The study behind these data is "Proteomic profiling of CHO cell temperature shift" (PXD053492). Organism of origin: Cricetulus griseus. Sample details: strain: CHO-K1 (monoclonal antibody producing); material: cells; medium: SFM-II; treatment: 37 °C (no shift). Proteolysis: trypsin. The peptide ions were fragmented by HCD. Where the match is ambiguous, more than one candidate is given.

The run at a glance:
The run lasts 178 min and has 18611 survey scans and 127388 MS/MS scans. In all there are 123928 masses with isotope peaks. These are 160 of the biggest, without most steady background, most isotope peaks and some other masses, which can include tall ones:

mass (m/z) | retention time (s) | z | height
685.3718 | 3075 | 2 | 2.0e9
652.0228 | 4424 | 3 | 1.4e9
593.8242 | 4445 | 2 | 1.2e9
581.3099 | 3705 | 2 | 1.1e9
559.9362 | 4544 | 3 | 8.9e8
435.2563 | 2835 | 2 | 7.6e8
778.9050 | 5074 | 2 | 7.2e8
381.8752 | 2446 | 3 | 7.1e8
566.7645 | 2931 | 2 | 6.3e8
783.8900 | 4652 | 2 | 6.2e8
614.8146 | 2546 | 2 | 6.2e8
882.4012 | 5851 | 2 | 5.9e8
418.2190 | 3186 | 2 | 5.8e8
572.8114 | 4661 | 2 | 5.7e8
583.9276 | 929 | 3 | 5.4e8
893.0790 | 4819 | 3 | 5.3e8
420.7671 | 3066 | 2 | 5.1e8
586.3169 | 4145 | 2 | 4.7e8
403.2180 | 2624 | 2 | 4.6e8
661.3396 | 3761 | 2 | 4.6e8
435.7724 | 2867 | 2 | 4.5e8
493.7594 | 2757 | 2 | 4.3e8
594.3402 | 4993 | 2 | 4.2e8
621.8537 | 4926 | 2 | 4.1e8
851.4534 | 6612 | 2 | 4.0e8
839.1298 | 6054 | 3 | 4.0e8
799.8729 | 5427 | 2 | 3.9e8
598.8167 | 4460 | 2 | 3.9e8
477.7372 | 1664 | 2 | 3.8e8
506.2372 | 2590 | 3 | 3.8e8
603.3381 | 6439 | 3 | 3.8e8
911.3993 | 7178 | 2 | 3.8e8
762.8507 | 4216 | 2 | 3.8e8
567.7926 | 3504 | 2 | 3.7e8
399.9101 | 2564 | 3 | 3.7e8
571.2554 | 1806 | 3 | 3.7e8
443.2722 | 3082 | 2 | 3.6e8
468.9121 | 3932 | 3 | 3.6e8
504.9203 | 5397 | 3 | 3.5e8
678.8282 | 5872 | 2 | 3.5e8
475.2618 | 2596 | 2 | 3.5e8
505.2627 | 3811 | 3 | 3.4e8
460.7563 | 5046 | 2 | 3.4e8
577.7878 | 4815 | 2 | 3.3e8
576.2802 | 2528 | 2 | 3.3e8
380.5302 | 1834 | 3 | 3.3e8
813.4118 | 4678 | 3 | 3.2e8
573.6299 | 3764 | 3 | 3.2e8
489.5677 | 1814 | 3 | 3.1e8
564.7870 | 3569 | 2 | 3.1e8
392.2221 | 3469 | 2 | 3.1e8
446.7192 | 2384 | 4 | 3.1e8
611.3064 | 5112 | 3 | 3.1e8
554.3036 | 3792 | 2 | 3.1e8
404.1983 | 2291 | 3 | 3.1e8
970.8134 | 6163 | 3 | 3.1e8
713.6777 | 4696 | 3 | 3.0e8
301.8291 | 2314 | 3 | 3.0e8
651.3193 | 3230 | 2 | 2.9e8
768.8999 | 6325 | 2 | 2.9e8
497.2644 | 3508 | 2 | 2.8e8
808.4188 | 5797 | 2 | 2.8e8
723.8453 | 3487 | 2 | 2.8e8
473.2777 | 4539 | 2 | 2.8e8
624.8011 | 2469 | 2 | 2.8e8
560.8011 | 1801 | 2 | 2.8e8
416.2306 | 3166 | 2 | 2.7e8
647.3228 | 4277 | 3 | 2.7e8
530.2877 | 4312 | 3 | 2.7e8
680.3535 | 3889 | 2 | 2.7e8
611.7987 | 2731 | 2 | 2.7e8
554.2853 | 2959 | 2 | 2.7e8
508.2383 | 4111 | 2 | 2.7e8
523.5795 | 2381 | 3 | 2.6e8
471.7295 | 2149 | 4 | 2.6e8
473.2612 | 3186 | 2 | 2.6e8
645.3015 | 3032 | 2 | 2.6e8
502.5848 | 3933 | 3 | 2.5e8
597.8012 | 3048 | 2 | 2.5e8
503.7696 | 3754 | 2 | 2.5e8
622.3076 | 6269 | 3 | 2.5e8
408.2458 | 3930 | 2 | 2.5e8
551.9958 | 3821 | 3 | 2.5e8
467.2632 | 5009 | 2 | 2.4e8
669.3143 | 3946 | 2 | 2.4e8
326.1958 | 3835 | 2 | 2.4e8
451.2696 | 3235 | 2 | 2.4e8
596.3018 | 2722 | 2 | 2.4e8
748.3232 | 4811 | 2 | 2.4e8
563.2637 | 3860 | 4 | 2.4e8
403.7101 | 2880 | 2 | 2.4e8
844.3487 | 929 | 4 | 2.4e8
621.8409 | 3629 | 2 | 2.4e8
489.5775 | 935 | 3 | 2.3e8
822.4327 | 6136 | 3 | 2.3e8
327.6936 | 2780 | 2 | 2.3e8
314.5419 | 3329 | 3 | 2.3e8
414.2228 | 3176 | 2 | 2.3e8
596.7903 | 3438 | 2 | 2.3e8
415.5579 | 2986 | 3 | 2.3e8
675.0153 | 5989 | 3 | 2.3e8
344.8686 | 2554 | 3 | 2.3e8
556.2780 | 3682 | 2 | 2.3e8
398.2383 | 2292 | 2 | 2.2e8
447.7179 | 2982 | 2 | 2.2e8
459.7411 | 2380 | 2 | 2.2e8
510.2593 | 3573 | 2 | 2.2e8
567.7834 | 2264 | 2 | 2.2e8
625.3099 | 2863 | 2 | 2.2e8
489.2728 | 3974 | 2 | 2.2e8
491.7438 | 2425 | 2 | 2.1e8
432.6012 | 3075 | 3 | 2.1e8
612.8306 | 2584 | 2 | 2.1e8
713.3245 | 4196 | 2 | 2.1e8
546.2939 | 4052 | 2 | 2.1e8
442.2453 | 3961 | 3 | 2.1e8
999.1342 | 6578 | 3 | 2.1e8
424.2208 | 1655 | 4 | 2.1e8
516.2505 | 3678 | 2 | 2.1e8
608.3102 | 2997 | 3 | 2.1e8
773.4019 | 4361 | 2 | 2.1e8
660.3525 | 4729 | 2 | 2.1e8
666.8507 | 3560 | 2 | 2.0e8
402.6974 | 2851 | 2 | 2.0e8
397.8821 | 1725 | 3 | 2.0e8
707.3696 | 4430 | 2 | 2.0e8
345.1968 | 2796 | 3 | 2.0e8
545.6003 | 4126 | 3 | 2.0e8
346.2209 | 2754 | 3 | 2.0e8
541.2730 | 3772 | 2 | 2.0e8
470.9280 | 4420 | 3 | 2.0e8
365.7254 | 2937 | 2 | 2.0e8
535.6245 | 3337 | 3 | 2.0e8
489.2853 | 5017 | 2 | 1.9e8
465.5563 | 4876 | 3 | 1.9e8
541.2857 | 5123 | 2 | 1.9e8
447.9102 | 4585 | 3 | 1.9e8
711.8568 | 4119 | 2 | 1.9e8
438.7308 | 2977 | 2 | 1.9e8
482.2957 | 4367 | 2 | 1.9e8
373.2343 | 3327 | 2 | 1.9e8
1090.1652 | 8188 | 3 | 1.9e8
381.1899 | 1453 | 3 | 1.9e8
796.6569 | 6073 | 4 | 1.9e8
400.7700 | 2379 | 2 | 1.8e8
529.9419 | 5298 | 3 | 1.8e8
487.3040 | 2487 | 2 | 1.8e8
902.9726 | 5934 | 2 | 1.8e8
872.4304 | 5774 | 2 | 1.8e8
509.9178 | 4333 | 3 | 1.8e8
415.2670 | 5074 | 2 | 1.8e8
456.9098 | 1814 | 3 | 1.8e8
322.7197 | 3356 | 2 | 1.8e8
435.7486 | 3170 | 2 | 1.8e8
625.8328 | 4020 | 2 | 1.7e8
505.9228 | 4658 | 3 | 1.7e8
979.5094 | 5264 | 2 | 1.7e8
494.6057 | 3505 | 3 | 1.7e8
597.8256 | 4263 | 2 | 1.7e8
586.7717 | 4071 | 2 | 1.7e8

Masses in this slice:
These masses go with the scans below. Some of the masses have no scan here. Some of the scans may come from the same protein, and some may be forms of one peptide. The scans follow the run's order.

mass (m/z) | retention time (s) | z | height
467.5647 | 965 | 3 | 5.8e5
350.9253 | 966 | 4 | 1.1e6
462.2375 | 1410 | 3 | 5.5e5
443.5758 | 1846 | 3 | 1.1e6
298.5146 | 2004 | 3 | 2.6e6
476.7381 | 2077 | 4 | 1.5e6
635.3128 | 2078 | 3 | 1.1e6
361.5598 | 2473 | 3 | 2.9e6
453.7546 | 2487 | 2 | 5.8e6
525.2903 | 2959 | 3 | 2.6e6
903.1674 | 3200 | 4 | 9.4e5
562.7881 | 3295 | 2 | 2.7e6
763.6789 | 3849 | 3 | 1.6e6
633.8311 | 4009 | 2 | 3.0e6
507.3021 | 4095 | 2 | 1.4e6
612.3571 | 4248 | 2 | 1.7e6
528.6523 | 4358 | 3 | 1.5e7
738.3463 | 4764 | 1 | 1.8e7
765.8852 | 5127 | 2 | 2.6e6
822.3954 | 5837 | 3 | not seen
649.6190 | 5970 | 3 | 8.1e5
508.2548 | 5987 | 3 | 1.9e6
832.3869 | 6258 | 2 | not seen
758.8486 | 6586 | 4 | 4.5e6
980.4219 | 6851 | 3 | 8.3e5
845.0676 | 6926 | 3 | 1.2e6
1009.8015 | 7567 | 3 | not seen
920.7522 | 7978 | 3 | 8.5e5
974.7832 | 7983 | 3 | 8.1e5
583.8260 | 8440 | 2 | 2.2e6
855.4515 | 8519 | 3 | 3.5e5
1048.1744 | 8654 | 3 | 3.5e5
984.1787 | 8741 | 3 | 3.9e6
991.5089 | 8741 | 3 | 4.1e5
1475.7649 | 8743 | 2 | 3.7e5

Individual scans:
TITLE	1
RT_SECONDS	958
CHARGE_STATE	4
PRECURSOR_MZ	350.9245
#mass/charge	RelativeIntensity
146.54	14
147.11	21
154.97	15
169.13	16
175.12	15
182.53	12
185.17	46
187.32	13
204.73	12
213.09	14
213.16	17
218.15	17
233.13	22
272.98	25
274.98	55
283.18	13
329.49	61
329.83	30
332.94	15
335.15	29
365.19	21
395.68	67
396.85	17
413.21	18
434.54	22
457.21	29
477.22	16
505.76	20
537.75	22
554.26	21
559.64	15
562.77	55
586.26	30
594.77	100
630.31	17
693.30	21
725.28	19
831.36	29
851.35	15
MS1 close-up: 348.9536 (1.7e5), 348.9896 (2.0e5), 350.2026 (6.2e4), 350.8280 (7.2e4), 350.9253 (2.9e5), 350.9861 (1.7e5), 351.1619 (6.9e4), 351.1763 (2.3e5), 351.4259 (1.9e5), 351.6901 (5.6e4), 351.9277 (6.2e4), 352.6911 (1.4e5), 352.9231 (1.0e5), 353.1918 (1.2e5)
Peptide: VINDKHDDVM(+15.99)AK
Reliability: secure
Protein: 26S proteasome non-ATPase regulatory subunit 1 (LOC100760261, A0A8C2MWM2)
Matched peaks:
- y1, 147.11
- a2, 185.17
- b2, 213.16
- y2, 218.15
- y3, 365.19
- y10^3, 396.85
- y11^3, 434.54
- y9^2, 537.75
- y10-CH4SO^2, 562.77
- y10-NH3^2, 586.26
- y10^2, 594.77
- y6-CH4SO, 630.31
- y7, 831.36

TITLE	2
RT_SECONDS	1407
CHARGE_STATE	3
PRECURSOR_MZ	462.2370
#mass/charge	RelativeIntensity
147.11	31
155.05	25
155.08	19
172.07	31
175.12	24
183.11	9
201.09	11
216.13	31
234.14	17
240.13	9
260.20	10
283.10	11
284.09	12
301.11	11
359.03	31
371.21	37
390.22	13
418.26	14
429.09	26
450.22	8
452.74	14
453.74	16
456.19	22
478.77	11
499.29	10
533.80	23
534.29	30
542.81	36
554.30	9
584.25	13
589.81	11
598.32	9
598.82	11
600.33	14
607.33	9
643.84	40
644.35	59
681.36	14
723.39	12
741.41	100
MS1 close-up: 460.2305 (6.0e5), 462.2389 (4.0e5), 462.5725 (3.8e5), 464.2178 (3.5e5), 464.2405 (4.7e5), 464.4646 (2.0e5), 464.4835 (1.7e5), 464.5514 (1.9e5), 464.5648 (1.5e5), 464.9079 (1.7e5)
Peptide: GNEQSKPPEALSK
Reliability: secure
Protein: Nuclear speckle splicing regulatory protein 1 (Nsrp1, A0A9J7GC38)
Matched peaks:
- y1, 147.11
- b2-NH3, 155.05
- b2, 172.07
- int. EA, 201.09
- y2-H2O, 216.13
- y2, 234.14
- b3-H2O, 283.10
- b3-NH3, 284.09
- b3, 301.11
- y7^2, 371.21
- y4, 418.26
- y9^2, 478.77
- y10-H2O^2, 533.80
- y10-NH3^2, 534.29
- y10^2, 542.81
- y11-H2O^2, 598.32
- y11-NH3^2, 598.82
- y11^2, 607.33
- y6, 644.35
- y7, 741.41

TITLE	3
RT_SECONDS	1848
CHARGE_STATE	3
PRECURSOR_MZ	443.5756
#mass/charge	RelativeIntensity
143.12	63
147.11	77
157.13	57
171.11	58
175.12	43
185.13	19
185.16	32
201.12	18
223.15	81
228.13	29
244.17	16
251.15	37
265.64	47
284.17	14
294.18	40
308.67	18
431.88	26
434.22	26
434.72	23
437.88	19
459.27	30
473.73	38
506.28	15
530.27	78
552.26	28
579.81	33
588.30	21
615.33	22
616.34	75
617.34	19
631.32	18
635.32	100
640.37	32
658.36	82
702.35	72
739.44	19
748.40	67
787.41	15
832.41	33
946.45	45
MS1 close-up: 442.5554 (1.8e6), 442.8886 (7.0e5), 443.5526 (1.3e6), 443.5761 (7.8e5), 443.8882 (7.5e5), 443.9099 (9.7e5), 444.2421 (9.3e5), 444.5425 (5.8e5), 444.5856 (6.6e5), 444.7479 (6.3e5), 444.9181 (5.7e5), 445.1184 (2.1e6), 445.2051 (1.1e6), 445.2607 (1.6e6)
Peptide: VAVLNSEPSKER
Reliability: secure
Protein: Protein RRP5 homolog (Pdcd11, A0A061IFF9)
Matched peaks:
- a2, 143.12
- b2, 171.11
- y1, 175.12
- y5^2, 308.67
- y8^2, 473.73
- y9^2, 530.27
- y10^2, 579.81
- y11^2, 615.33
- y5, 616.34
- y7, 832.41
- y8, 946.45

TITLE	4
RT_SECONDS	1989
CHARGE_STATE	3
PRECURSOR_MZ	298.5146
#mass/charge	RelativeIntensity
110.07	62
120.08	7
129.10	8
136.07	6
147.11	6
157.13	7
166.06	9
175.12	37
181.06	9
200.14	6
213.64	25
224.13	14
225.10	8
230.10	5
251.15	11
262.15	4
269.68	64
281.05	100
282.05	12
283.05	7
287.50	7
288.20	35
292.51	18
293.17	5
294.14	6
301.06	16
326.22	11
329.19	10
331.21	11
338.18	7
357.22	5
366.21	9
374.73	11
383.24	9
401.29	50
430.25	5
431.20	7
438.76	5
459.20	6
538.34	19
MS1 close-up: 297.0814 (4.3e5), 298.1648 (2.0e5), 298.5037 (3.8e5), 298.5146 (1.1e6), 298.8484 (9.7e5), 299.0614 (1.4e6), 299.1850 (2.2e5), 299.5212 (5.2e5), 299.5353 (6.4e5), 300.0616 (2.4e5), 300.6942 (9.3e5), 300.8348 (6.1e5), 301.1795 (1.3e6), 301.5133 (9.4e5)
Peptide: QNIHLIR
Reliability: probable
Protein: Probable ribosome biogenesis protein RLP24 (Rsl24d1, G3GRJ5)
Matched peaks:
- immonium H, 110.07
- y1, 175.12
- b2-H2O, 225.10
- int. IH, 251.15
- y4^2, 269.68
- y2, 288.20
- precursor-H2O^3, 292.51
- y5^2, 326.22
- b3-H2O, 338.18
- y6-NH3^2, 374.73
- y6^2, 383.24
- y3, 401.29
- y4, 538.34

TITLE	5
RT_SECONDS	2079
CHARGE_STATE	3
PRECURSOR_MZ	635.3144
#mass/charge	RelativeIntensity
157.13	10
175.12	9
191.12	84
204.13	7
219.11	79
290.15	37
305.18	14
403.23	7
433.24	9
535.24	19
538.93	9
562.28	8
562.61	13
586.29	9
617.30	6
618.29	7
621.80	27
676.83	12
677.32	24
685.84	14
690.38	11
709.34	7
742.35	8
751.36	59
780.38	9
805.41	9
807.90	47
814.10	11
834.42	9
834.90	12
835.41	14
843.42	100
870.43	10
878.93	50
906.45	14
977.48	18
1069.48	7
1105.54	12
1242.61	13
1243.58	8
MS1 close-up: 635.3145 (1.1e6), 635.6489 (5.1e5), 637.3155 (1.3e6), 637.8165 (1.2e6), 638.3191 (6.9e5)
Peptide: FAALMQHQATDKEQTGK
Reliability: secure
Protein: Lariat debranching enzyme (Dbr1, A0A9J7JNW7)
Matched peaks:
- a2, 191.12
- y2, 204.13
- b2, 219.11
- b3, 290.15
- y3, 305.18
- b4, 403.23
- y4, 433.24
- y14^3, 538.93
- y5, 562.28
- y16^3, 586.29
- y11^2, 621.80
- y12-H2O^2, 676.83
- y12-NH3^2, 677.32
- y12^2, 685.84
- y6, 690.38
- y13-H2O^2, 742.35
- y13^2, 751.36
- y7, 805.41
- y14^2, 807.90
- y15-H2O^2, 834.42
- y15-NH3^2, 834.90
- y15-NH3^2 iso1, 835.41
- y15^2, 843.42
- y16^2, 878.93
- y8, 906.45
- y9, 977.48
- y10, 1105.54
- y11, 1242.61

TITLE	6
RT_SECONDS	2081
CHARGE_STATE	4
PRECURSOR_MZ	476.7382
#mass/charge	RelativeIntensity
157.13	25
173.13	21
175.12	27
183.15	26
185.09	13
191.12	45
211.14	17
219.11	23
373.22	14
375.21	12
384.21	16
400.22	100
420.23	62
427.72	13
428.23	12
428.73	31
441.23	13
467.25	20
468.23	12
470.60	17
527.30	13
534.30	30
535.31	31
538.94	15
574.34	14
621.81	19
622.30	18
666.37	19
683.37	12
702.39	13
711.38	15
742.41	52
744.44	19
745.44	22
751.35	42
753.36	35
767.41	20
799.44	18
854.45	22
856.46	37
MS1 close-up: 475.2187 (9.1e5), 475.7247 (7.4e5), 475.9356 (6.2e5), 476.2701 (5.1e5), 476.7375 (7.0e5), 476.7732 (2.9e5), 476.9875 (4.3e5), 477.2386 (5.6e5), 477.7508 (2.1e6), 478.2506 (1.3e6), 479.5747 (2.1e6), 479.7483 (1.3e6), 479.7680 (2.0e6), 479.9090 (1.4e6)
Same neutral mass as scan 5, in a different charge state and at about the same time. Recurring here: that scan's b2, y11^2, y13^2 and y14^3.
Peptide: FAALMQHQATDKEQTGK
Reliability: probable
Protein: Lariat debranching enzyme (Dbr1, A0A9J7JNW7)
Matched peaks:
- a2, 191.12
- b2, 219.11
- y14^3, 538.94
- y11^2, 621.81
- y13^2, 751.35

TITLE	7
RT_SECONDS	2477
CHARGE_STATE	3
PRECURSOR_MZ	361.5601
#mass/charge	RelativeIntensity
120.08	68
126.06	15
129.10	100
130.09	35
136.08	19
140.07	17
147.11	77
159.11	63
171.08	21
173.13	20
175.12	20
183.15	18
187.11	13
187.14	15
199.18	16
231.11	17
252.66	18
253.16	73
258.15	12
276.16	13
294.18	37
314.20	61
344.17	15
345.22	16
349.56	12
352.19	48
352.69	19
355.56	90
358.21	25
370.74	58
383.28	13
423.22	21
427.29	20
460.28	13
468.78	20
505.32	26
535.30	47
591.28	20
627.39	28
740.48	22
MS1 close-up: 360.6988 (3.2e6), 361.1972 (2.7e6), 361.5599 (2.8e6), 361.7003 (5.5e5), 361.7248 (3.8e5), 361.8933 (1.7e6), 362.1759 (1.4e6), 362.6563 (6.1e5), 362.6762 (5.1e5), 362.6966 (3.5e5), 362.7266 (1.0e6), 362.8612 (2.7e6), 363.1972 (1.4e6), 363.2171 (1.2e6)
Peptide: QTLLLRPGGK
Reliability: secure
Protein: CCAAT/enhancer-binding protein zeta (Cebpz, G3HX93)
Matched peaks:
- y1-H2O, 129.10
- y1-NH3, 130.09
- y1, 147.11
- y2-NH3, 187.11
- y6^2, 314.20
- precursor-H2O^3, 355.56
- y4, 358.21
- y7^2, 370.74
- int. LLR, 383.28
- y8^2, 427.29
- b9^2, 468.78
- y6, 627.39
- y7, 740.48

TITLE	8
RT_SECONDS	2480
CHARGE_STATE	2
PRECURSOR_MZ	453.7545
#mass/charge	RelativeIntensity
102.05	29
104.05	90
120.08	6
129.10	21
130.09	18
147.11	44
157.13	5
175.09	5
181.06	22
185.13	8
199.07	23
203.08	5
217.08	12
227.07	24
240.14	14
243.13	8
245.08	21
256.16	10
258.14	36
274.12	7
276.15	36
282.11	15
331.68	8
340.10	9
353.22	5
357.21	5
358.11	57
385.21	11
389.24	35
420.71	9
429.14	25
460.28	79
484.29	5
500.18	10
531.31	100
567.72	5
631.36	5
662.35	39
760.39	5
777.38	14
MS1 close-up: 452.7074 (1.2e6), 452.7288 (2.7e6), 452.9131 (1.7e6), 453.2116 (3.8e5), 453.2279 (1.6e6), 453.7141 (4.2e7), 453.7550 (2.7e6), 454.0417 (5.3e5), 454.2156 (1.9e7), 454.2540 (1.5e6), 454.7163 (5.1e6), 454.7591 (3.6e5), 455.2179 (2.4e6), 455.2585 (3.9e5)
Peptide: RLDVFEK
Reliability: uncertain
Protein: 26S proteasome non-ATPase regulatory subunit 1 (LOC100760261, A0A8C2MWM2), if the peptide is right
Matched peaks:
- immonium E, 102.05
- immonium F, 120.08
- y1-H2O, 129.10
- y1-NH3, 130.09
- y1, 147.11
- y2-H2O, 258.14
- y2, 276.15
- b3, 385.21
- b4, 484.29
- b5, 631.36
- b6, 760.39
Apparently also in the isolation window: EDMAALEK/2 at m/z 453.71, with b2 245.08, y3 389.24, y4 460.28, y5 531.31, y6 662.35, y7 777.38

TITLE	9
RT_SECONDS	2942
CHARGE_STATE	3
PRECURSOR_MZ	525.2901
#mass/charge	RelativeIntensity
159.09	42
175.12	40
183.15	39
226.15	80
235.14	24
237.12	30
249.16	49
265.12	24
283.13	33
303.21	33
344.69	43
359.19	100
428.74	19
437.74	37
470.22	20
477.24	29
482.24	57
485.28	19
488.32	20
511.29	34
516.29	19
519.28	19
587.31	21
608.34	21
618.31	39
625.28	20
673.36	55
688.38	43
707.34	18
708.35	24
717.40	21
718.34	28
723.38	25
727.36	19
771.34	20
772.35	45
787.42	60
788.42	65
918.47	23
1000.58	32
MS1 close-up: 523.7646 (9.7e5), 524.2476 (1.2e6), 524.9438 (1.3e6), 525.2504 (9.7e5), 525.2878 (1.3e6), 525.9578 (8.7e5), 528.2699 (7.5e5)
Peptide: KPLPDHVSIVEPKD
Reliability: secure
Protein: Small ribosomal subunit protein uS3 (Rps3, A0A8C2QHB3)
Matched peaks:
- b2, 226.15
- b6^2, 344.69
- y3, 359.19
- b8-H2O^2, 428.74
- b8^2, 437.74
- y4-H2O, 470.22
- b9-H2O^2, 485.28
- y5, 587.31
- b11^2, 608.34
- y11^2, 618.31
- b6, 688.38
- y13^2, 723.38
- y7, 787.42

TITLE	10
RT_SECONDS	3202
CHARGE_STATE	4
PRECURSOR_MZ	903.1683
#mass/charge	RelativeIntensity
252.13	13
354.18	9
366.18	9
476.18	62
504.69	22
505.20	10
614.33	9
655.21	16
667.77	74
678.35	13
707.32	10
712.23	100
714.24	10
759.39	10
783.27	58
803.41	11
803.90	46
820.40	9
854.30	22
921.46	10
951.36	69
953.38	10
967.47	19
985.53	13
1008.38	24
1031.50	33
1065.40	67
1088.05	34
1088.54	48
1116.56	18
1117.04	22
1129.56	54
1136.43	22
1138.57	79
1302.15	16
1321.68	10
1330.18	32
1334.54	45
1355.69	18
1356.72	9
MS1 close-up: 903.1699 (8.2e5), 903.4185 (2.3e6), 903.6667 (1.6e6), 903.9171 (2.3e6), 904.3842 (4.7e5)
Peptide: KLQLGTSQEGQGQPASHGEQLTPTAGGPAAGC(+57.02)C(+57.02)C(+57.02)R
Reliability: probable
Protein: calcium/calmodulin-dependent protein kinase (Camk1, G3GX92)
Matched peaks:
- int. GQPA, 354.18
- y8^2, 476.18
- y9^2, 504.69
- b12^2, 614.33
- y4, 655.21
- y13^2, 667.77
- b13^2, 678.35
- y5, 712.23
- b22^3, 759.39
- y6, 783.27
- y7, 854.30
- y8, 951.36
- b19^2, 967.47
- b9, 985.53
- y9, 1008.38
- b20^2, 1031.50
- y10, 1065.40
- b21^2, 1088.05
- b22-H2O^2, 1129.56
- y11, 1136.43
- b22^2, 1138.57
- y13, 1334.54
- b13, 1355.69

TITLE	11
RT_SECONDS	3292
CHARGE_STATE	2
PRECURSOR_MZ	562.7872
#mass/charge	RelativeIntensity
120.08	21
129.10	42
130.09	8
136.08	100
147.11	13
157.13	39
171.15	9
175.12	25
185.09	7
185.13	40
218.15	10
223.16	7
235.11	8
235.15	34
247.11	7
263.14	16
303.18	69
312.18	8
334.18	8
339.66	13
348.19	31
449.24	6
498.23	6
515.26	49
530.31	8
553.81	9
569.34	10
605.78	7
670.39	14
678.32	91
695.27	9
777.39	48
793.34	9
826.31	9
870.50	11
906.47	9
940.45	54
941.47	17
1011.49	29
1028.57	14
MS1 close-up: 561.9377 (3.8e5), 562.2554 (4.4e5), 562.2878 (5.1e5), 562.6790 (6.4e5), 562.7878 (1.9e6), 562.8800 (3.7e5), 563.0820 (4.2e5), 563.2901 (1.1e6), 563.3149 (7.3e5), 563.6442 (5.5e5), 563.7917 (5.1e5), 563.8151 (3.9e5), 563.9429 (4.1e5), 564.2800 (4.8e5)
Peptide: IAYVYPDQR
Reliability: secure
Protein: Histone-lysine N-methyltransferase SETD7 (Setd7, A0A061IIR9)
Matched peaks:
- immonium Y, 136.08
- a2, 157.13
- y1, 175.12
- b2, 185.13
- int. YV-CO, 235.15
- int. YV, 263.14
- y2, 303.18
- int. AYV, 334.18
- y5^2, 339.66
- b3, 348.19
- y4-NH3, 498.23
- y4, 515.26
- y5, 678.32
- y6, 777.39
- y7, 940.45
- y8, 1011.49

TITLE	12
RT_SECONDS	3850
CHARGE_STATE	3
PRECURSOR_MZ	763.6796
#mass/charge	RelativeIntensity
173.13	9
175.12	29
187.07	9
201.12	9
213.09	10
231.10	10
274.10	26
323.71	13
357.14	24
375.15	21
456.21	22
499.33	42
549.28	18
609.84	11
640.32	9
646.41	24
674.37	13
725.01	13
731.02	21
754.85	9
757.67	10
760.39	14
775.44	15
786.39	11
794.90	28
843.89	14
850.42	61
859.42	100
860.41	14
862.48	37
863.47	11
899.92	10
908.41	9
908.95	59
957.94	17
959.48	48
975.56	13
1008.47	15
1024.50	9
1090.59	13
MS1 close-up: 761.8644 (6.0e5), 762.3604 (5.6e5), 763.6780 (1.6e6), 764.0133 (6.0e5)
Peptide: SGETVES(+79.97)GDEKDLSEFPVKR
Reliability: secure
Protein: Lariat debranching enzyme (Dbr1, A0A9J7JNW7)
Matched peaks:
- int. TV-CO, 173.13
- y1, 175.12
- int. GE, 187.07
- int. TV, 201.12
- int. ET-H2O, 213.09
- int. ET, 231.10
- b3, 274.10
- y5^2, 323.71
- b4-H2O, 357.14
- b4, 375.15
- b5-H2O, 456.21
- y4, 499.33
- y10^2, 609.84
- y5, 646.41
- y11^2, 674.37
- precursor-H3PO4^3, 731.02
- precursor-H2O^3, 757.67
- y13^2, 760.39
- y6, 775.44
- y14-H3PO4^2, 794.90
- y14^2, 843.89
- y15-H3PO4^2, 859.42
- y7, 862.48
- y15^2, 908.41
- y16-H3PO4^2, 908.95
- y16^2, 957.94
- y17-H3PO4^2, 959.48
- y8, 975.56
- y17^2, 1008.47
- y9, 1090.59

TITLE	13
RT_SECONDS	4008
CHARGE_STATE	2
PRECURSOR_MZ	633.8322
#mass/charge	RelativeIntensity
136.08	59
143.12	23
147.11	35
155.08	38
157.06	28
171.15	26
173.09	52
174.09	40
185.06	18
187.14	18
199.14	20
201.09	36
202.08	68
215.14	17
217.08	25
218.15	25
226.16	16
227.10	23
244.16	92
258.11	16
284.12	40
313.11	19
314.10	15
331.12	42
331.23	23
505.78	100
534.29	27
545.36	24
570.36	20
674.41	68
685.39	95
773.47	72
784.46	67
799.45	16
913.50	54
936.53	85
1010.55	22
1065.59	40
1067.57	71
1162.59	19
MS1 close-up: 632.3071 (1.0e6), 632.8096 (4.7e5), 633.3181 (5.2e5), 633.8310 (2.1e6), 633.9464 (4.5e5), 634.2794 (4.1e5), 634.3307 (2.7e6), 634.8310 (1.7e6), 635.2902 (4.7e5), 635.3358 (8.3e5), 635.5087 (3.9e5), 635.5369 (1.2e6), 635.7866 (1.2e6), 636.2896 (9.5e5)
Peptide: NSEYVETIIAK
Reliability: secure
Protein: 26S proteasome non-ATPase regulatory subunit 1 (LOC100760261, A0A8C2MWM2)
Matched peaks:
- immonium Y, 136.08
- y1, 147.11
- a2, 174.09
- b2-NH3, 185.06
- b2, 202.08
- y2, 218.15
- b3-H2O, 313.11
- b3-NH3, 314.10
- b3, 331.12
- y3, 331.23
- y5, 545.36
- y6, 674.41
- y7, 773.47
- y8, 936.53
- y9, 1065.59

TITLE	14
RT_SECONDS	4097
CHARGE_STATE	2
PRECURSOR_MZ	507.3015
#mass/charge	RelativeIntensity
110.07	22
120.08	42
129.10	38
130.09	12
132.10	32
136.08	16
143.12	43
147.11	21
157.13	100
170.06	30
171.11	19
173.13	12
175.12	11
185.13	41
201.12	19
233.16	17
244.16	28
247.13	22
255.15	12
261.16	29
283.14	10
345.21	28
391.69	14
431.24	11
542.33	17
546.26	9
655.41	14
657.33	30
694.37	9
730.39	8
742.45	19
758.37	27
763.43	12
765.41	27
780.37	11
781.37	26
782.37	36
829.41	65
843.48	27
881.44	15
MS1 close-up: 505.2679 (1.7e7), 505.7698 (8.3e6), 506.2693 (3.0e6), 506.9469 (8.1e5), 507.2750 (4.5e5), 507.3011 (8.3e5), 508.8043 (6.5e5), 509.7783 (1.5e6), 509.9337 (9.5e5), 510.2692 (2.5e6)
Peptide: GLTSIANLPK
Reliability: secure
Protein: Acidic leucine-rich nuclear phosphoprotein 32 family member (Anp32a, A0A8C2QN80)
Matched peaks:
- y1-H2O, 129.10
- y1-NH3, 130.09
- a2, 143.12
- y1, 147.11
- b2, 171.11
- y2, 244.16
- y5, 542.33
- y6, 655.41
- y7, 742.45

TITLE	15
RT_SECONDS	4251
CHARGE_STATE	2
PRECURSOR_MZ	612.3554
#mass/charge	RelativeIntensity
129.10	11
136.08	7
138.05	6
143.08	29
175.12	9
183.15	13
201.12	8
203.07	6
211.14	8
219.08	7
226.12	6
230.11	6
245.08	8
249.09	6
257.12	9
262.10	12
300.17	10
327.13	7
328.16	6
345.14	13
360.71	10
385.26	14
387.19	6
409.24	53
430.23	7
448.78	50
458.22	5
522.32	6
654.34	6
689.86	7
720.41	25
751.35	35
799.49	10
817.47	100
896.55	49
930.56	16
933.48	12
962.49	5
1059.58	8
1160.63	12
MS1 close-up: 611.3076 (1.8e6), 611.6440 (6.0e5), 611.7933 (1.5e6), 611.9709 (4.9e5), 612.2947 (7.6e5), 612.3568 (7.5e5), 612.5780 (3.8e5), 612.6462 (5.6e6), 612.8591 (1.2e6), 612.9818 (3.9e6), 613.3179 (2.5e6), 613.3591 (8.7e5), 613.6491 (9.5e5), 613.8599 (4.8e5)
Peptide: GAAGAPPTVTLLR
Reliability: probable
Protein: Prolow-density lipoprotein receptor-related protein 1 (Lrp1, A0A8C2LX46)
Matched peaks:
- y1, 175.12
- int. GAP, 226.12
- b4, 257.12
- a5, 300.17
- b5, 328.16
- y8^2, 448.78
- y7, 799.49
- y8, 896.55
Apparently also in the isolation window: AASDIAM(+15.99)TELPPTHPIR/3 at m/z 612.65, with b2 143.08, b3 230.11, b4 345.14, y3 385.26, b5 458.22, y4 522.32, y6 720.41, y7 817.47, y8 930.56

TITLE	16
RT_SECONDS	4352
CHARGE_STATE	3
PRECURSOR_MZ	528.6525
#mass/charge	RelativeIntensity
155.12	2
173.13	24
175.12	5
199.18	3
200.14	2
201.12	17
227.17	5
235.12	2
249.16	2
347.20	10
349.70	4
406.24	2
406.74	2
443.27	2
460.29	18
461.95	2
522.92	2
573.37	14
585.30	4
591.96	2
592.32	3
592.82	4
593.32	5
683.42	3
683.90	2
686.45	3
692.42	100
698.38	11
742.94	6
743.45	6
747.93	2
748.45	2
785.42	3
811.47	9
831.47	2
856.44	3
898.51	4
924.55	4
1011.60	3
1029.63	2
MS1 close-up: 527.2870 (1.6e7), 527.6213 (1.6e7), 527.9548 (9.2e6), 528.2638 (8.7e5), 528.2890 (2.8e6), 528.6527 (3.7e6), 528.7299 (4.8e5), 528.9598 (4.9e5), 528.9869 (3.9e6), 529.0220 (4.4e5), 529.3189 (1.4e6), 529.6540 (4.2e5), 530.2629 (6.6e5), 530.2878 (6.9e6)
Peptide: VTPTRTEIIILATR
Reliability: secure
Protein: Small ribosomal subunit protein uS3 (Rps3, A0A8C2QHB3)
Matched peaks:
- a2, 173.13
- y1, 175.12
- int. II-CO, 199.18
- b2, 201.12
- int. II, 227.17
- y3, 347.20
- y4, 460.29
- y12^3, 461.95
- y5, 573.37
- int. PTRTE, 585.30
- y12-H2O^2, 683.42
- y12-NH3^2, 683.90
- y6, 686.45
- y12^2, 692.42
- int. PTRTEI, 698.38
- y13^2, 742.94
- y13^2 iso1, 743.45
- b7, 785.42
- y9, 1029.63

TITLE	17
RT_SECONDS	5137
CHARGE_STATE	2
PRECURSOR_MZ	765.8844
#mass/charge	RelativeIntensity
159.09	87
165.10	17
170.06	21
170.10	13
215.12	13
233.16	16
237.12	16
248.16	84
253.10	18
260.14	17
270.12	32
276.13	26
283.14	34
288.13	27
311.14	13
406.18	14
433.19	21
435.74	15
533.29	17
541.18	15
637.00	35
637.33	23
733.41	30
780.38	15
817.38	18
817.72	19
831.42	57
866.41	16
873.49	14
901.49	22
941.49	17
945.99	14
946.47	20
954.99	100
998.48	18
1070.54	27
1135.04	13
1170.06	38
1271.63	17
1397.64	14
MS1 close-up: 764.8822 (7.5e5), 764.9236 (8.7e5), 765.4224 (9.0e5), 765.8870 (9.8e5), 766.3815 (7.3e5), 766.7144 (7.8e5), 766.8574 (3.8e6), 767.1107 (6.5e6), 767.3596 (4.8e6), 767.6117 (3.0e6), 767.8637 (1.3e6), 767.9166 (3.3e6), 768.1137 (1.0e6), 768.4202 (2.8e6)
Peptide: unassigned

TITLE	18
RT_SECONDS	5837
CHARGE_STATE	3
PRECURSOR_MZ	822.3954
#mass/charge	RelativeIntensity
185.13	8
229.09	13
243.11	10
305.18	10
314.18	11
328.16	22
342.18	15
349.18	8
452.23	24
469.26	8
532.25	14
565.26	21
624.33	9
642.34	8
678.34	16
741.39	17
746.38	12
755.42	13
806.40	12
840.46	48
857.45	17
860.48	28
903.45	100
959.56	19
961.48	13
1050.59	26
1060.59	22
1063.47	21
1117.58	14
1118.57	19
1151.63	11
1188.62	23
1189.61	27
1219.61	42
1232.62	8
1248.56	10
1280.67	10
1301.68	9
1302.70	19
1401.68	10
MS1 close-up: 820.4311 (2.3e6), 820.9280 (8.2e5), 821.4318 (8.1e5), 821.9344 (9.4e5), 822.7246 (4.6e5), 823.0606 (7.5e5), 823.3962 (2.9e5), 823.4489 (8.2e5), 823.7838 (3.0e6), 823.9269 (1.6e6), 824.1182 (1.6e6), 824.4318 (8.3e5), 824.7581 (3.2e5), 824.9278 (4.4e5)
Peptide: AIQESLLTTMEGQC(+57.02)PGALSESSR
Reliability: probable
Protein: Ankyrin repeat domain-containing protein 13A (H671_4g13280, A0A061I0U5)
Matched peaks:
- b2, 185.13
- y3, 349.18
- y9^2, 452.23
- y10^2, 532.25
- y5, 565.26
- b6-H2O, 624.33
- b6, 642.34
- y6, 678.34
- b7, 755.42
- y8, 806.40
- y9, 903.45
- y10, 1063.47
- y12, 1248.56

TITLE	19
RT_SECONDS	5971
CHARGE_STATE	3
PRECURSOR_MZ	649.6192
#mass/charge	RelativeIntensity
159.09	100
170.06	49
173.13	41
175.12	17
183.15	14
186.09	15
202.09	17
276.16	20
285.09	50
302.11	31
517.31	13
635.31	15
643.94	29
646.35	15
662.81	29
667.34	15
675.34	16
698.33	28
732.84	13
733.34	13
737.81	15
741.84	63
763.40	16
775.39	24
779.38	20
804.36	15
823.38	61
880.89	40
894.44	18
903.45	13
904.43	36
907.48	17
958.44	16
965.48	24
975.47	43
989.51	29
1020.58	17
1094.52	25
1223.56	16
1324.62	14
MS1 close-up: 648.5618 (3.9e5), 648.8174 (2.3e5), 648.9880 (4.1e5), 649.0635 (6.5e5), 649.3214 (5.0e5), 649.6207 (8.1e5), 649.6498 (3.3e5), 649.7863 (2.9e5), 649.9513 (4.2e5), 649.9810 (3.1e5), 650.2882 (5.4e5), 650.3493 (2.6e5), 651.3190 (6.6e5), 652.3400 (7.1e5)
Peptide: WDYSATEEAMKEVMEK
Reliability: secure
Protein: Lariat debranching enzyme (Dbr1, A0A9J7JNW7)
Matched peaks:
- immonium W, 159.09
- b2, 302.11
- y5, 635.31
- precursor-NH3^3, 643.94
- y11^2, 662.81
- y12^2, 698.33
- y13-H2O^2, 732.84
- y13-NH3^2, 733.34
- y13^2, 741.84
- y6, 763.40
- y14^2, 823.38
- y15^2, 880.89
- y7, 894.44
- y8, 965.48
- y9, 1094.52
- y10, 1223.56
- y11, 1324.62

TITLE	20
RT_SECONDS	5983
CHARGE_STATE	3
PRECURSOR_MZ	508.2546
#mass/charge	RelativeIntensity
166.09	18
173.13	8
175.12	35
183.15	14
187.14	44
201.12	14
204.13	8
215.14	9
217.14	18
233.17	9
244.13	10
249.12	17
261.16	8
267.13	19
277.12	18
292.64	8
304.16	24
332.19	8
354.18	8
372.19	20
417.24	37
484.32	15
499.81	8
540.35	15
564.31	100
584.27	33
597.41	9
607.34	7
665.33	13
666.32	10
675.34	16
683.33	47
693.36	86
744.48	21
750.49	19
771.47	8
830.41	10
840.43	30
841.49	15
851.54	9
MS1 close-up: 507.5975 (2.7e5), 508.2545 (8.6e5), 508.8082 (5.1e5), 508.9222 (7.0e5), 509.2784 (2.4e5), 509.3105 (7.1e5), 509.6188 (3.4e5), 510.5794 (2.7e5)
Peptide: DKQPDVFEFLER
Reliability: secure
Protein: CCAAT/enhancer-binding protein zeta (Cebpz, G3HX93)
Matched peaks:
- y1, 175.12
- int. FL-CO, 233.17
- b2, 244.13
- int. FE-CO, 249.12
- int. FL, 261.16
- int. FE, 277.12
- b5^2, 292.64
- y2, 304.16
- b3-H2O, 354.18
- b3, 372.19
- y3, 417.24
- y4, 564.31
- b5, 584.27
- b6-H2O, 665.33
- b6-NH3, 666.32
- y5-H2O, 675.34
- b6, 683.33
- y5, 693.36
- b7, 830.41
- y6, 840.43

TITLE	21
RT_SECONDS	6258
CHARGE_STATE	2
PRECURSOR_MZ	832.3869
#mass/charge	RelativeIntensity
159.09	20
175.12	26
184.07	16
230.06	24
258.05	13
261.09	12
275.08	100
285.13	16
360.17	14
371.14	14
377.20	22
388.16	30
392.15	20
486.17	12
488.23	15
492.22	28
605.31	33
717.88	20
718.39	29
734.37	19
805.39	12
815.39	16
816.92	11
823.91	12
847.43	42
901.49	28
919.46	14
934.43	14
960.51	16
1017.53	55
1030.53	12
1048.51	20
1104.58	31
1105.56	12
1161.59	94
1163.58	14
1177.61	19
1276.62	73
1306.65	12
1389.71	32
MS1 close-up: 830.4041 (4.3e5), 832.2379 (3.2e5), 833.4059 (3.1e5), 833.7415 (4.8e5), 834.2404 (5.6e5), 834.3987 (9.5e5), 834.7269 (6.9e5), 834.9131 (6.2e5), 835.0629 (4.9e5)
Peptide: C(+57.02)NLDGSGLEIIDAMR
Reliability: secure
Protein: Prolow-density lipoprotein receptor-related protein 1 (Lrp1, A0A8C2LX46)
Matched peaks:
- y1, 175.12
- b2-NH3, 258.05
- b2, 275.08
- a3, 360.17
- b3-NH3, 371.14
- y3, 377.20
- b3, 388.16
- b4-NH3, 486.17
- y4, 492.22
- y5, 605.31
- y6, 718.39
- y7, 847.43
- y8, 960.51
- y9, 1017.53
- y10, 1104.58
- y11, 1161.59
- y12, 1276.62
- y13, 1389.71

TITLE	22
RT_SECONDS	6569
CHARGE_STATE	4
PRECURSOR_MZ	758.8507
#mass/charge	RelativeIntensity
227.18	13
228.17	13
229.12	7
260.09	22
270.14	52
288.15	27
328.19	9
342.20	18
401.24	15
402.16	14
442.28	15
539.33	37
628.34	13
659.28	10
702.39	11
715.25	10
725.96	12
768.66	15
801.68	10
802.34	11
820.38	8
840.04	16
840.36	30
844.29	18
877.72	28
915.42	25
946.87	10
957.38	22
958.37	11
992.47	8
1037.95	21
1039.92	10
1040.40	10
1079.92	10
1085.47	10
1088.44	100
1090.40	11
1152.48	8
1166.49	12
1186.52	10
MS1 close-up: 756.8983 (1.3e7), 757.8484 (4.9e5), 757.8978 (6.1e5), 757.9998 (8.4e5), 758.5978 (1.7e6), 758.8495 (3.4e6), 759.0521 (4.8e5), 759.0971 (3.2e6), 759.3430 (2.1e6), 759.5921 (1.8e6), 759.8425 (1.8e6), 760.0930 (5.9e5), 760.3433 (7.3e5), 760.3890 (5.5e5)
Peptide: none found

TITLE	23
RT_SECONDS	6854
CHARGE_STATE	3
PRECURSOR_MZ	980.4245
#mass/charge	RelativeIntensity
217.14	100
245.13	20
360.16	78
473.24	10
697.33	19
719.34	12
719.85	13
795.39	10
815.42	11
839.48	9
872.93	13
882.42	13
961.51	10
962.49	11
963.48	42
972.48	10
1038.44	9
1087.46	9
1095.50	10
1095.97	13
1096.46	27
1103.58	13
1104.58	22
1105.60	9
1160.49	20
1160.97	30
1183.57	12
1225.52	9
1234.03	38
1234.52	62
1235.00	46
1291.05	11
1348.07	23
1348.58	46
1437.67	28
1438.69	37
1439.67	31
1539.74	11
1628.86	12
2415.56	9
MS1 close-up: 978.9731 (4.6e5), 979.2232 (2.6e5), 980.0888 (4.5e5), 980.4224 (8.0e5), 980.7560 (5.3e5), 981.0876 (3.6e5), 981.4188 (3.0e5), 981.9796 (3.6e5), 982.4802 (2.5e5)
Peptide: MIDIFEDDN(+0.98)C(+57.02)FTPGKDDIDFASNMK
Reliability: probable
Protein: CCAAT/enhancer-binding protein zeta (Cebpz, G3HX93)
Matched peaks:
- a2, 217.14
- b2, 245.13
- b3, 360.16
- b4, 473.24
- y6, 697.33
- y13^2, 719.34
- y13^2 iso1, 719.85
- y18^2, 1038.44
- y19^2, 1095.97
- y20^2, 1160.49
- y21-NH3^2, 1225.52
- y21^2, 1234.03
- y23^2, 1348.07
- y23^2 iso1, 1348.58
- y13, 1437.67

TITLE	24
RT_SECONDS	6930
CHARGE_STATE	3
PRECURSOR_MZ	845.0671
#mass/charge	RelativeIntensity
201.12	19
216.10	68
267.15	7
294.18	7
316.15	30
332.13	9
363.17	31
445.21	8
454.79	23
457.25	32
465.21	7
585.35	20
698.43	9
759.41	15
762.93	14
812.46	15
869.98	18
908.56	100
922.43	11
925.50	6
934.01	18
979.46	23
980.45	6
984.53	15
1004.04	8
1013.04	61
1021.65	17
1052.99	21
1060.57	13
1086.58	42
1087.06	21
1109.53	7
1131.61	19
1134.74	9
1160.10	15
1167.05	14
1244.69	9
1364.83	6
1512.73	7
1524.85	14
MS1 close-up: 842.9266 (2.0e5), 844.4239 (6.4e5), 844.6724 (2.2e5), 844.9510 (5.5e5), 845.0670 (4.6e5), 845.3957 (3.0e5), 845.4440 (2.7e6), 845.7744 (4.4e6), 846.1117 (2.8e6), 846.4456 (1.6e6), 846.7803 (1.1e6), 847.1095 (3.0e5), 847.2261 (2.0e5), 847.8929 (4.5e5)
Peptide: SLDLFNCEVTNLNDYRENVFK
Reliability: probable
Protein: Acidic leucine-rich nuclear phosphoprotein 32 family member (Anp32a, A0A8C2QN80)
Matched peaks:
- b2, 201.12
- y2, 294.18
- b3, 316.15
- y15^2, 922.43
- y16^2, 979.46
- y17^2, 1052.99
- y18^2, 1109.53
- y19^2, 1167.05
- y12, 1512.73

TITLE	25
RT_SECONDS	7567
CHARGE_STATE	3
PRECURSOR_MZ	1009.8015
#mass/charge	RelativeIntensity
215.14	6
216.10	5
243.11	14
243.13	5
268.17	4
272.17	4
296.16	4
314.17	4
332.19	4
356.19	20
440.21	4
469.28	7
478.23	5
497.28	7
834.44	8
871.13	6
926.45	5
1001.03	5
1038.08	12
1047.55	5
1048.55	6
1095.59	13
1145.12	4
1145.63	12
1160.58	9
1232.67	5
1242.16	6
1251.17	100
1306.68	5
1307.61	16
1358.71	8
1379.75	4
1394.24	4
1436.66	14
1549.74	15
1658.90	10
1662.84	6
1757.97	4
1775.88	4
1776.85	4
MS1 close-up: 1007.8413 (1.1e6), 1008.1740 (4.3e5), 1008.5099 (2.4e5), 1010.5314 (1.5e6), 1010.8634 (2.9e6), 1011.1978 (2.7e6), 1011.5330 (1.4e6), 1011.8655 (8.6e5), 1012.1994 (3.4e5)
Peptide: NMHLQDEDYEIMQFAIQQSLLESSR isolated at M+2
Reliability: outside chance
Other contenders: N(+0.98)MHLQDEDYEIMQFAIQQSLLESSR isolated at M+1 (outside chance); NMHLQDEDYEIMQ(+0.98)FAIQQSLLESSR isolated at M+1 (outside chance); NMHLQ(+0.98)DEDYEIMQFAIQQSLLESSR isolated at M+1 (outside chance)
The extra dalton could be deamidation or an isotope peak.
Protein: Ankyrin repeat domain-containing protein 13A (H671_4g13280, A0A061I0U5), if the peptide is right
Matched peaks for the leading candidate:
- y5^2, 296.16
- y4, 478.23
- y9, 1047.55
- y9 iso1, 1048.55

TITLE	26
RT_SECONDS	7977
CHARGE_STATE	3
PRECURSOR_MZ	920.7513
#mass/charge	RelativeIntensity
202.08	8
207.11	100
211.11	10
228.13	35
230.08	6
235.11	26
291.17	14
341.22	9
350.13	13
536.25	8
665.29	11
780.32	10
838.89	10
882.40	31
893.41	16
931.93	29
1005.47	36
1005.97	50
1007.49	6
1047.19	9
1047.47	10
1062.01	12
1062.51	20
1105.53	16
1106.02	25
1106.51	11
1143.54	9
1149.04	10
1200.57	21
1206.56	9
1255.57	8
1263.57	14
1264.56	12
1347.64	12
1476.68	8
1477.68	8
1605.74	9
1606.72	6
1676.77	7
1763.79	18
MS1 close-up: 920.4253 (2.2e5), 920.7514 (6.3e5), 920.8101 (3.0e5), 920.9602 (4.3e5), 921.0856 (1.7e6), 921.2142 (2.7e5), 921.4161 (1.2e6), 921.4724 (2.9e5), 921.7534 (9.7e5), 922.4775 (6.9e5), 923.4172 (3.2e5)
Peptide: SFDNSSLFVSAEEFGHLLDENMGSK
Reliability: secure
Protein: CCAAT/enhancer-binding protein zeta (Cebpz, G3HX93)
Matched peaks:
- int. NS, 202.08
- a2, 207.11
- int. DN, 230.08
- b2, 235.11
- y3, 291.17
- b3, 350.13
- y5, 536.25
- y6, 665.29
- y7, 780.32
- y15^2, 838.89
- y16^2, 882.40
- y8, 893.41
- y17^2, 931.93
- y18^2, 1005.47
- y18^2 iso1, 1005.97
- y19^2, 1062.01
- y19^2 iso1, 1062.51
- y20^2, 1105.53
- y20^2 iso1, 1106.02
- y10, 1143.54
- y21^2, 1149.04
- y11, 1200.57
- y23^2, 1263.57
- y12, 1347.64
- y13, 1476.68
- y13 iso1, 1477.68
- y14, 1605.74
- y15, 1676.77
- y16, 1763.79

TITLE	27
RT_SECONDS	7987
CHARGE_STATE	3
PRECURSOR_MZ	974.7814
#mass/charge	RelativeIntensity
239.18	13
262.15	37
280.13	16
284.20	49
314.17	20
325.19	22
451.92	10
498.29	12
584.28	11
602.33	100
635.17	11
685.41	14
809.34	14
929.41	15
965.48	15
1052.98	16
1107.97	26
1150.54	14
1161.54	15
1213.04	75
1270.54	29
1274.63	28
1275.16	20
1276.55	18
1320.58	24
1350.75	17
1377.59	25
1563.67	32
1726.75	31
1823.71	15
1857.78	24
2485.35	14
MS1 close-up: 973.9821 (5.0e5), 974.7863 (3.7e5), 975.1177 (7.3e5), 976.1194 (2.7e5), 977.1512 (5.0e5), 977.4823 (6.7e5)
Peptide: AIVVDPLNGWMYWTDWEEDPKDSR
Reliability: secure
Protein: Prolow-density lipoprotein receptor-related protein 1 (Lrp1, A0A8C2LX46)
Matched peaks:
- y2, 262.15
- b3, 284.20
- int. VVD, 314.17
- int. PLN, 325.19
- b5, 498.29
- y5, 602.33
- y14^2, 929.41
- y17^2, 1107.97
- y9, 1161.54
- y19^2, 1213.04
- y20^2, 1270.54
- y10, 1276.55
- y11, 1377.59
- y12, 1563.67
- y13, 1726.75
- y14, 1857.78

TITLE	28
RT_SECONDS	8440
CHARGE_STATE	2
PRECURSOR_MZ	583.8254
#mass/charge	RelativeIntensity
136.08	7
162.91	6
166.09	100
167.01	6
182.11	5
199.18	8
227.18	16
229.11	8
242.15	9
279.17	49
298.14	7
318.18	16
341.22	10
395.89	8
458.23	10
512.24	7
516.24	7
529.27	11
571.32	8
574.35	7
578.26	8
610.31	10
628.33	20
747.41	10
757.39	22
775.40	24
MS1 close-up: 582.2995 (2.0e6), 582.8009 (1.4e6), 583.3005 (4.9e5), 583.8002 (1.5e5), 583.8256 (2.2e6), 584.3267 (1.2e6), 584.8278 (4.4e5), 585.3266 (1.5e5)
Peptide: AAVESLGFILF
Reliability: secure
Protein: 26S proteasome non-ATPase regulatory subunit 1 (LOC100760261, A0A8C2MWM2)
Matched peaks:
- y1, 166.09
- int. IL-CO, 199.18
- int. IL, 227.18
- b3, 242.15
- y2, 279.17
- int. LGF, 318.18
- b5, 458.23
- b6, 571.32
- b7-H2O, 610.31
- b7, 628.33
- a8, 747.41
- b8-H2O, 757.39
- b8, 775.40

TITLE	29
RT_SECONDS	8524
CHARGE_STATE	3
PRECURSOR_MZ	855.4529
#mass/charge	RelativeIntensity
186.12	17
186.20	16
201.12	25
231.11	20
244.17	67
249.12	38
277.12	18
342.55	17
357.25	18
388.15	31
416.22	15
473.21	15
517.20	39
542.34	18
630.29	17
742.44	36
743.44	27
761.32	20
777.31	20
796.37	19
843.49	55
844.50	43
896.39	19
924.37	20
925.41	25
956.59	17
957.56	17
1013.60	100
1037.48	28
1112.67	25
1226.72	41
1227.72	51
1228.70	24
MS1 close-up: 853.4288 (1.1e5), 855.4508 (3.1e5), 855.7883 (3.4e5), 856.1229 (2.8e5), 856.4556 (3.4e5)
Relative to scan 14, the neutral mass is about 1550.75 Da heavier. Shared peaks include that scan's y2, y5 and y7.
Peptide: EFEELEFLSTINVGLTSIANLPK
Reliability: secure
Protein: Acidic leucine-rich nuclear phosphoprotein 32 family member (Anp32a, A0A8C2QN80)
Matched peaks:
- int. LS, 201.12
- y2, 244.17
- a2, 249.12
- b2, 277.12
- y3, 357.25
- b3-H2O, 388.15
- b4-H2O, 517.20
- y5, 542.34
- b5-H2O, 630.29
- y7, 742.44
- y8, 843.49
- y9, 956.59
- y10, 1013.60
- b8, 1037.48
- y11, 1112.67
- y12, 1226.72
- y12 iso1, 1227.72

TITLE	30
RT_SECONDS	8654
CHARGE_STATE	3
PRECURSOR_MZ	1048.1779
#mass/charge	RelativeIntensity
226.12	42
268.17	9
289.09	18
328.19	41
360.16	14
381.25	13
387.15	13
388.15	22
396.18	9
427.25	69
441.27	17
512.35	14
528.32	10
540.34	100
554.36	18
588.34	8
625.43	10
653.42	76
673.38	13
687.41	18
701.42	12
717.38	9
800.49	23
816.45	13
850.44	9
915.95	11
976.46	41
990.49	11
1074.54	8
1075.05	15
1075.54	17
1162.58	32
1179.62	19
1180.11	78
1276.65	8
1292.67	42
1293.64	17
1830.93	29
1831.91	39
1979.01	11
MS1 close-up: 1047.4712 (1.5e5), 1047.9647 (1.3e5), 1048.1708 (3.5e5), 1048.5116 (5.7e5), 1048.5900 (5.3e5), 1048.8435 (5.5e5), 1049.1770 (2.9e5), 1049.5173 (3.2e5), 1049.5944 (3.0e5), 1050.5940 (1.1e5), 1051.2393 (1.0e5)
Peptide: (+42.01)-MDVGDPQPLGLFPESELISVGMDTFIHR
Reliability: probable
Protein: Serine/threonine-protein kinase STK11 (Stk11, A0A9J7G368)
Matched peaks:
- int. PLG, 268.17
- b2, 289.09
- y5-H2O^2, 328.19
- a3, 360.16
- int. PLGL, 381.25
- int. DVGD, 387.15
- b3, 388.15
- int. PLGLF, 528.32
- y5, 673.38
- y16^2, 915.95
- y8, 976.46
- y19^2, 1074.54
- y19^2 iso1, 1075.05
- y9, 1075.54
- y10, 1162.58
- y21^2, 1179.62
- y16, 1830.93

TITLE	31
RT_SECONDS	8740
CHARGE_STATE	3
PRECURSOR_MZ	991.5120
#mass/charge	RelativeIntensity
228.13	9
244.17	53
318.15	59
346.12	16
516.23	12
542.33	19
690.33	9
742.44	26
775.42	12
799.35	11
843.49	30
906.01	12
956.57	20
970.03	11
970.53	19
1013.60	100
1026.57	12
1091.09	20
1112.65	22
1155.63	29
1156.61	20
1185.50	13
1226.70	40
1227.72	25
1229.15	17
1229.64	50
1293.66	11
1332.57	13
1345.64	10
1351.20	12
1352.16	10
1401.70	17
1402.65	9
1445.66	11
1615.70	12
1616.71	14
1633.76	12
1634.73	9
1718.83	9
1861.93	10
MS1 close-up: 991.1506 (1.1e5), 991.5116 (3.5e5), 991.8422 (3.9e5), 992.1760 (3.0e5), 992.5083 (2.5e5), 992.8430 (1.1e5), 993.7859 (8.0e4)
Against scan 29, this peptide measures about 408.18 Da heavier. Recurring here: scan 29's y2, y5, y7, y8, y9, y10, y11 and y12. Shifted by that mass: that scan's b8 to 1445.66 (b12 here).
Peptide: GLTDEFEELEFLSTINVGLTSIANLPK with a sodium ion in place of a proton (+21.982 Da) (unlocalised)
Reliability: probable
Protein: Acidic leucine-rich nuclear phosphoprotein 32 family member (Anp32a, A0A8C2QN80)
Matched peaks:
- int. IN, 228.13
- y2, 244.17
- int. TDE, 346.12
- b5, 516.23
- y5, 542.33
- y7, 742.44
- y8, 843.49
- y9, 956.57
- y18^2, 970.03
- y18^2 iso1, 970.53
- y10, 1013.60
- y19^2, 1026.57
- y20^2, 1091.09
- y11, 1112.65
- y21^2, 1155.63
- b10, 1185.50
- y12, 1226.70
- y22^2, 1229.15
- y23^2, 1293.66
- b11, 1332.57
- y24^2, 1351.20
- y25^2, 1401.70
- b12, 1445.66
- b14-H2O, 1615.70
- b14-H2O iso1, 1616.71

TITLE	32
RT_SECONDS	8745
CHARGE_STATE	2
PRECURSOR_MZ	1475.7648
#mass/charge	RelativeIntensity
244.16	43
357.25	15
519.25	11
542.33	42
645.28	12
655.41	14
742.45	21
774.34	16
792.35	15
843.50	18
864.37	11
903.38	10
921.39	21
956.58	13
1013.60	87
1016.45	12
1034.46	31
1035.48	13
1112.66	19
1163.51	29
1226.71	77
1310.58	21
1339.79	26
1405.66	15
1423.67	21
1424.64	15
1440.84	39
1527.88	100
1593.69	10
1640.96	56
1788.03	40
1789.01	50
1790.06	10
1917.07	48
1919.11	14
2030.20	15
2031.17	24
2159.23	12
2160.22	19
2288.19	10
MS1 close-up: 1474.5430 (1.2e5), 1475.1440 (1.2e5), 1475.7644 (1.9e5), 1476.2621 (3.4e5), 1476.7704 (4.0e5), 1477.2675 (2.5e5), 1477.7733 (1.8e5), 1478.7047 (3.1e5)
Relative to scan 31, this peptide measures about 22.00 Da lighter. The peaks in common include scan 31's y2, y5, y7, y8, y9, y10, y11 and y12. Moved by the same mass: scan 31's b10 to 1163.51, b11 to 1310.58, b12 to 1423.67.
Peptide: GLTDEFEELEFLSTINVGLTSIANLPK
Reliability: secure
Protein: Acidic leucine-rich nuclear phosphoprotein 32 family member (Anp32a, A0A8C2QN80)
Matched peaks:
- y2, 244.16
- y3, 357.25
- int. FEEL, 519.25
- y5, 542.33
- b6-H2O, 645.28
- y6, 655.41
- y7, 742.45
- b7-H2O, 774.34
- b7, 792.35
- y8, 843.50
- b8-H2O, 903.38
- b8, 921.39
- y9, 956.58
- y10, 1013.60
- b9-H2O, 1016.45
- b9, 1034.46
- y11, 1112.66
- b10, 1163.51
- y12, 1226.71
- b11, 1310.58
- y13, 1339.79
- b12-H2O, 1405.66
- b12, 1423.67
- y14, 1440.84
- y15, 1527.88
- y16, 1640.96
- y17, 1788.03
- y18, 1917.07

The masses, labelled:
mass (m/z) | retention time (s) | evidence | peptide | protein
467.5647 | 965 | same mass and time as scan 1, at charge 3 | VINDKHDDVM(+15.99)AK | 26S proteasome non-ATPase regulatory subunit 1 (A0A8C2MWM2)
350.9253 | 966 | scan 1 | VINDKHDDVM(+15.99)AK | 26S proteasome non-ATPase regulatory subunit 1 (A0A8C2MWM2)
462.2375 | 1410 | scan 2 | GNEQSKPPEALSK | Nsrp1
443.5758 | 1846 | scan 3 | VAVLNSEPSKER | Pdcd11
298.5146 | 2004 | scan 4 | QNIHLIR | Rsl24d1
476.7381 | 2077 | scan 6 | FAALMQHQATDKEQTGK | Dbr1
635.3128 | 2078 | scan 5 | FAALMQHQATDKEQTGK | Dbr1
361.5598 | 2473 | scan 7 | QTLLLRPGGK | Cebpz
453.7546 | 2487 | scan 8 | RLDVFEK (uncertain) | 26S proteasome non-ATPase regulatory subunit 1 (A0A8C2MWM2), if the peptide is right
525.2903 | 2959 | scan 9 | KPLPDHVSIVEPKD | Rps3
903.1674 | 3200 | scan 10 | KLQLGTSQEGQGQPASHGEQLTPTAGGPAAGC(+57.02)C(+57.02)C(+57.02)R | Camk1
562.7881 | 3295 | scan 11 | IAYVYPDQR | Setd7
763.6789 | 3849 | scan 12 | SGETVES(+79.97)GDEKDLSEFPVKR | Dbr1
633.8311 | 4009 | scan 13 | NSEYVETIIAK | 26S proteasome non-ATPase regulatory subunit 1 (A0A8C2MWM2)
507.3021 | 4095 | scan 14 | GLTSIANLPK | Anp32a
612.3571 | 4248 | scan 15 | GAAGAPPTVTLLR | Lrp1
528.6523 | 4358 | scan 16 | VTPTRTEIIILATR | Rps3
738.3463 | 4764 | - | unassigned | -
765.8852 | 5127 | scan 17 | unassigned | -
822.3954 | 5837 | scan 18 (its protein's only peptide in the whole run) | AIQESLLTTMEGQC(+57.02)PGALSESSR | Ankyrin repeat domain-containing protein 13A (A0A061I0U5) (rests on one peptide)
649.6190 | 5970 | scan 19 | WDYSATEEAMKEVMEK | Dbr1
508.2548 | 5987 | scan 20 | DKQPDVFEFLER | Cebpz
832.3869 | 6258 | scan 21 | C(+57.02)NLDGSGLEIIDAMR | Lrp1
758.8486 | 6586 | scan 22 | unassigned | -
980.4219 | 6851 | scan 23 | MIDIFEDDN(+0.98)C(+57.02)FTPGKDDIDFASNMK | Cebpz
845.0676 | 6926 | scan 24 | SLDLFNCEVTNLNDYRENVFK | Anp32a
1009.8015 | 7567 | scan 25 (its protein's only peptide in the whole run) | NMHLQDEDYEIMQFAIQQSLLESSR isolated at M+2 (only a guess) | Ankyrin repeat domain-containing protein 13A (A0A061I0U5), if the peptide is right (rests on one peptide)
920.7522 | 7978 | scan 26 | SFDNSSLFVSAEEFGHLLDENMGSK | Cebpz
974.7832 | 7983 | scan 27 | AIVVDPLNGWMYWTDWEEDPKDSR | Lrp1
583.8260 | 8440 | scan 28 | AAVESLGFILF | 26S proteasome non-ATPase regulatory subunit 1 (A0A8C2MWM2)
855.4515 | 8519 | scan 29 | EFEELEFLSTINVGLTSIANLPK | Anp32a
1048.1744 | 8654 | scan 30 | (+42.01)-MDVGDPQPLGLFPESELISVGMDTFIHR | Stk11
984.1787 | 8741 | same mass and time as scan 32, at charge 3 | GLTDEFEELEFLSTINVGLTSIANLPK | Anp32a
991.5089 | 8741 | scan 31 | GLTDEFEELEFLSTINVGLTSIANLPK, carrying a sodium ion in place of a proton (+21.982 Da) at an undetermined site | Anp32a
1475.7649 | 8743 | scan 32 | GLTDEFEELEFLSTINVGLTSIANLPK | Anp32a

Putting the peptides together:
- Scans 1, 13 and 28: 3 peptides of 26S proteasome non-ATPase regulatory subunit 1 (LOC100760261, A0A8C2MWM2). These scans cover residues 93-103, 617-627 and 716-727 of its 953 residues. Scan 8 may belong here too.
- Scans 5, 6, 12 and 19: 3 peptides of Lariat debranching enzyme (Dbr1, A0A9J7JNW7). These scans cover residues 231-247, 315-330 and 497-516 of its 546 residues.
- Scans 7, 20, 23 and 26: 4 peptides of CCAAT/enhancer-binding protein zeta (Cebpz, G3HX93). These scans cover residues 160-181, 848-872 and 967-991 of its 1051 residues.
- Scans 9 and 16: 2 peptides of Small ribosomal subunit protein uS3 (Rps3, A0A8C2QHB3). These scans cover residues 79-92 and 240-253 of its 281 residues.
- Scans 14, 24, 29, 31 and 32: 4 peptides of Acidic leucine-rich nuclear phosphoprotein 32 family member (Anp32a, A0A8C2QN80). These scans cover residues 36-62 and 117-137 of its 247 residues.
- Scans 15, 21 and 27: 3 peptides of Prolow-density lipoprotein receptor-related protein 1 (Lrp1, A0A8C2LX46). These scans cover residues 653-676, 772-784 and 1769-1783 of its 4544 residues.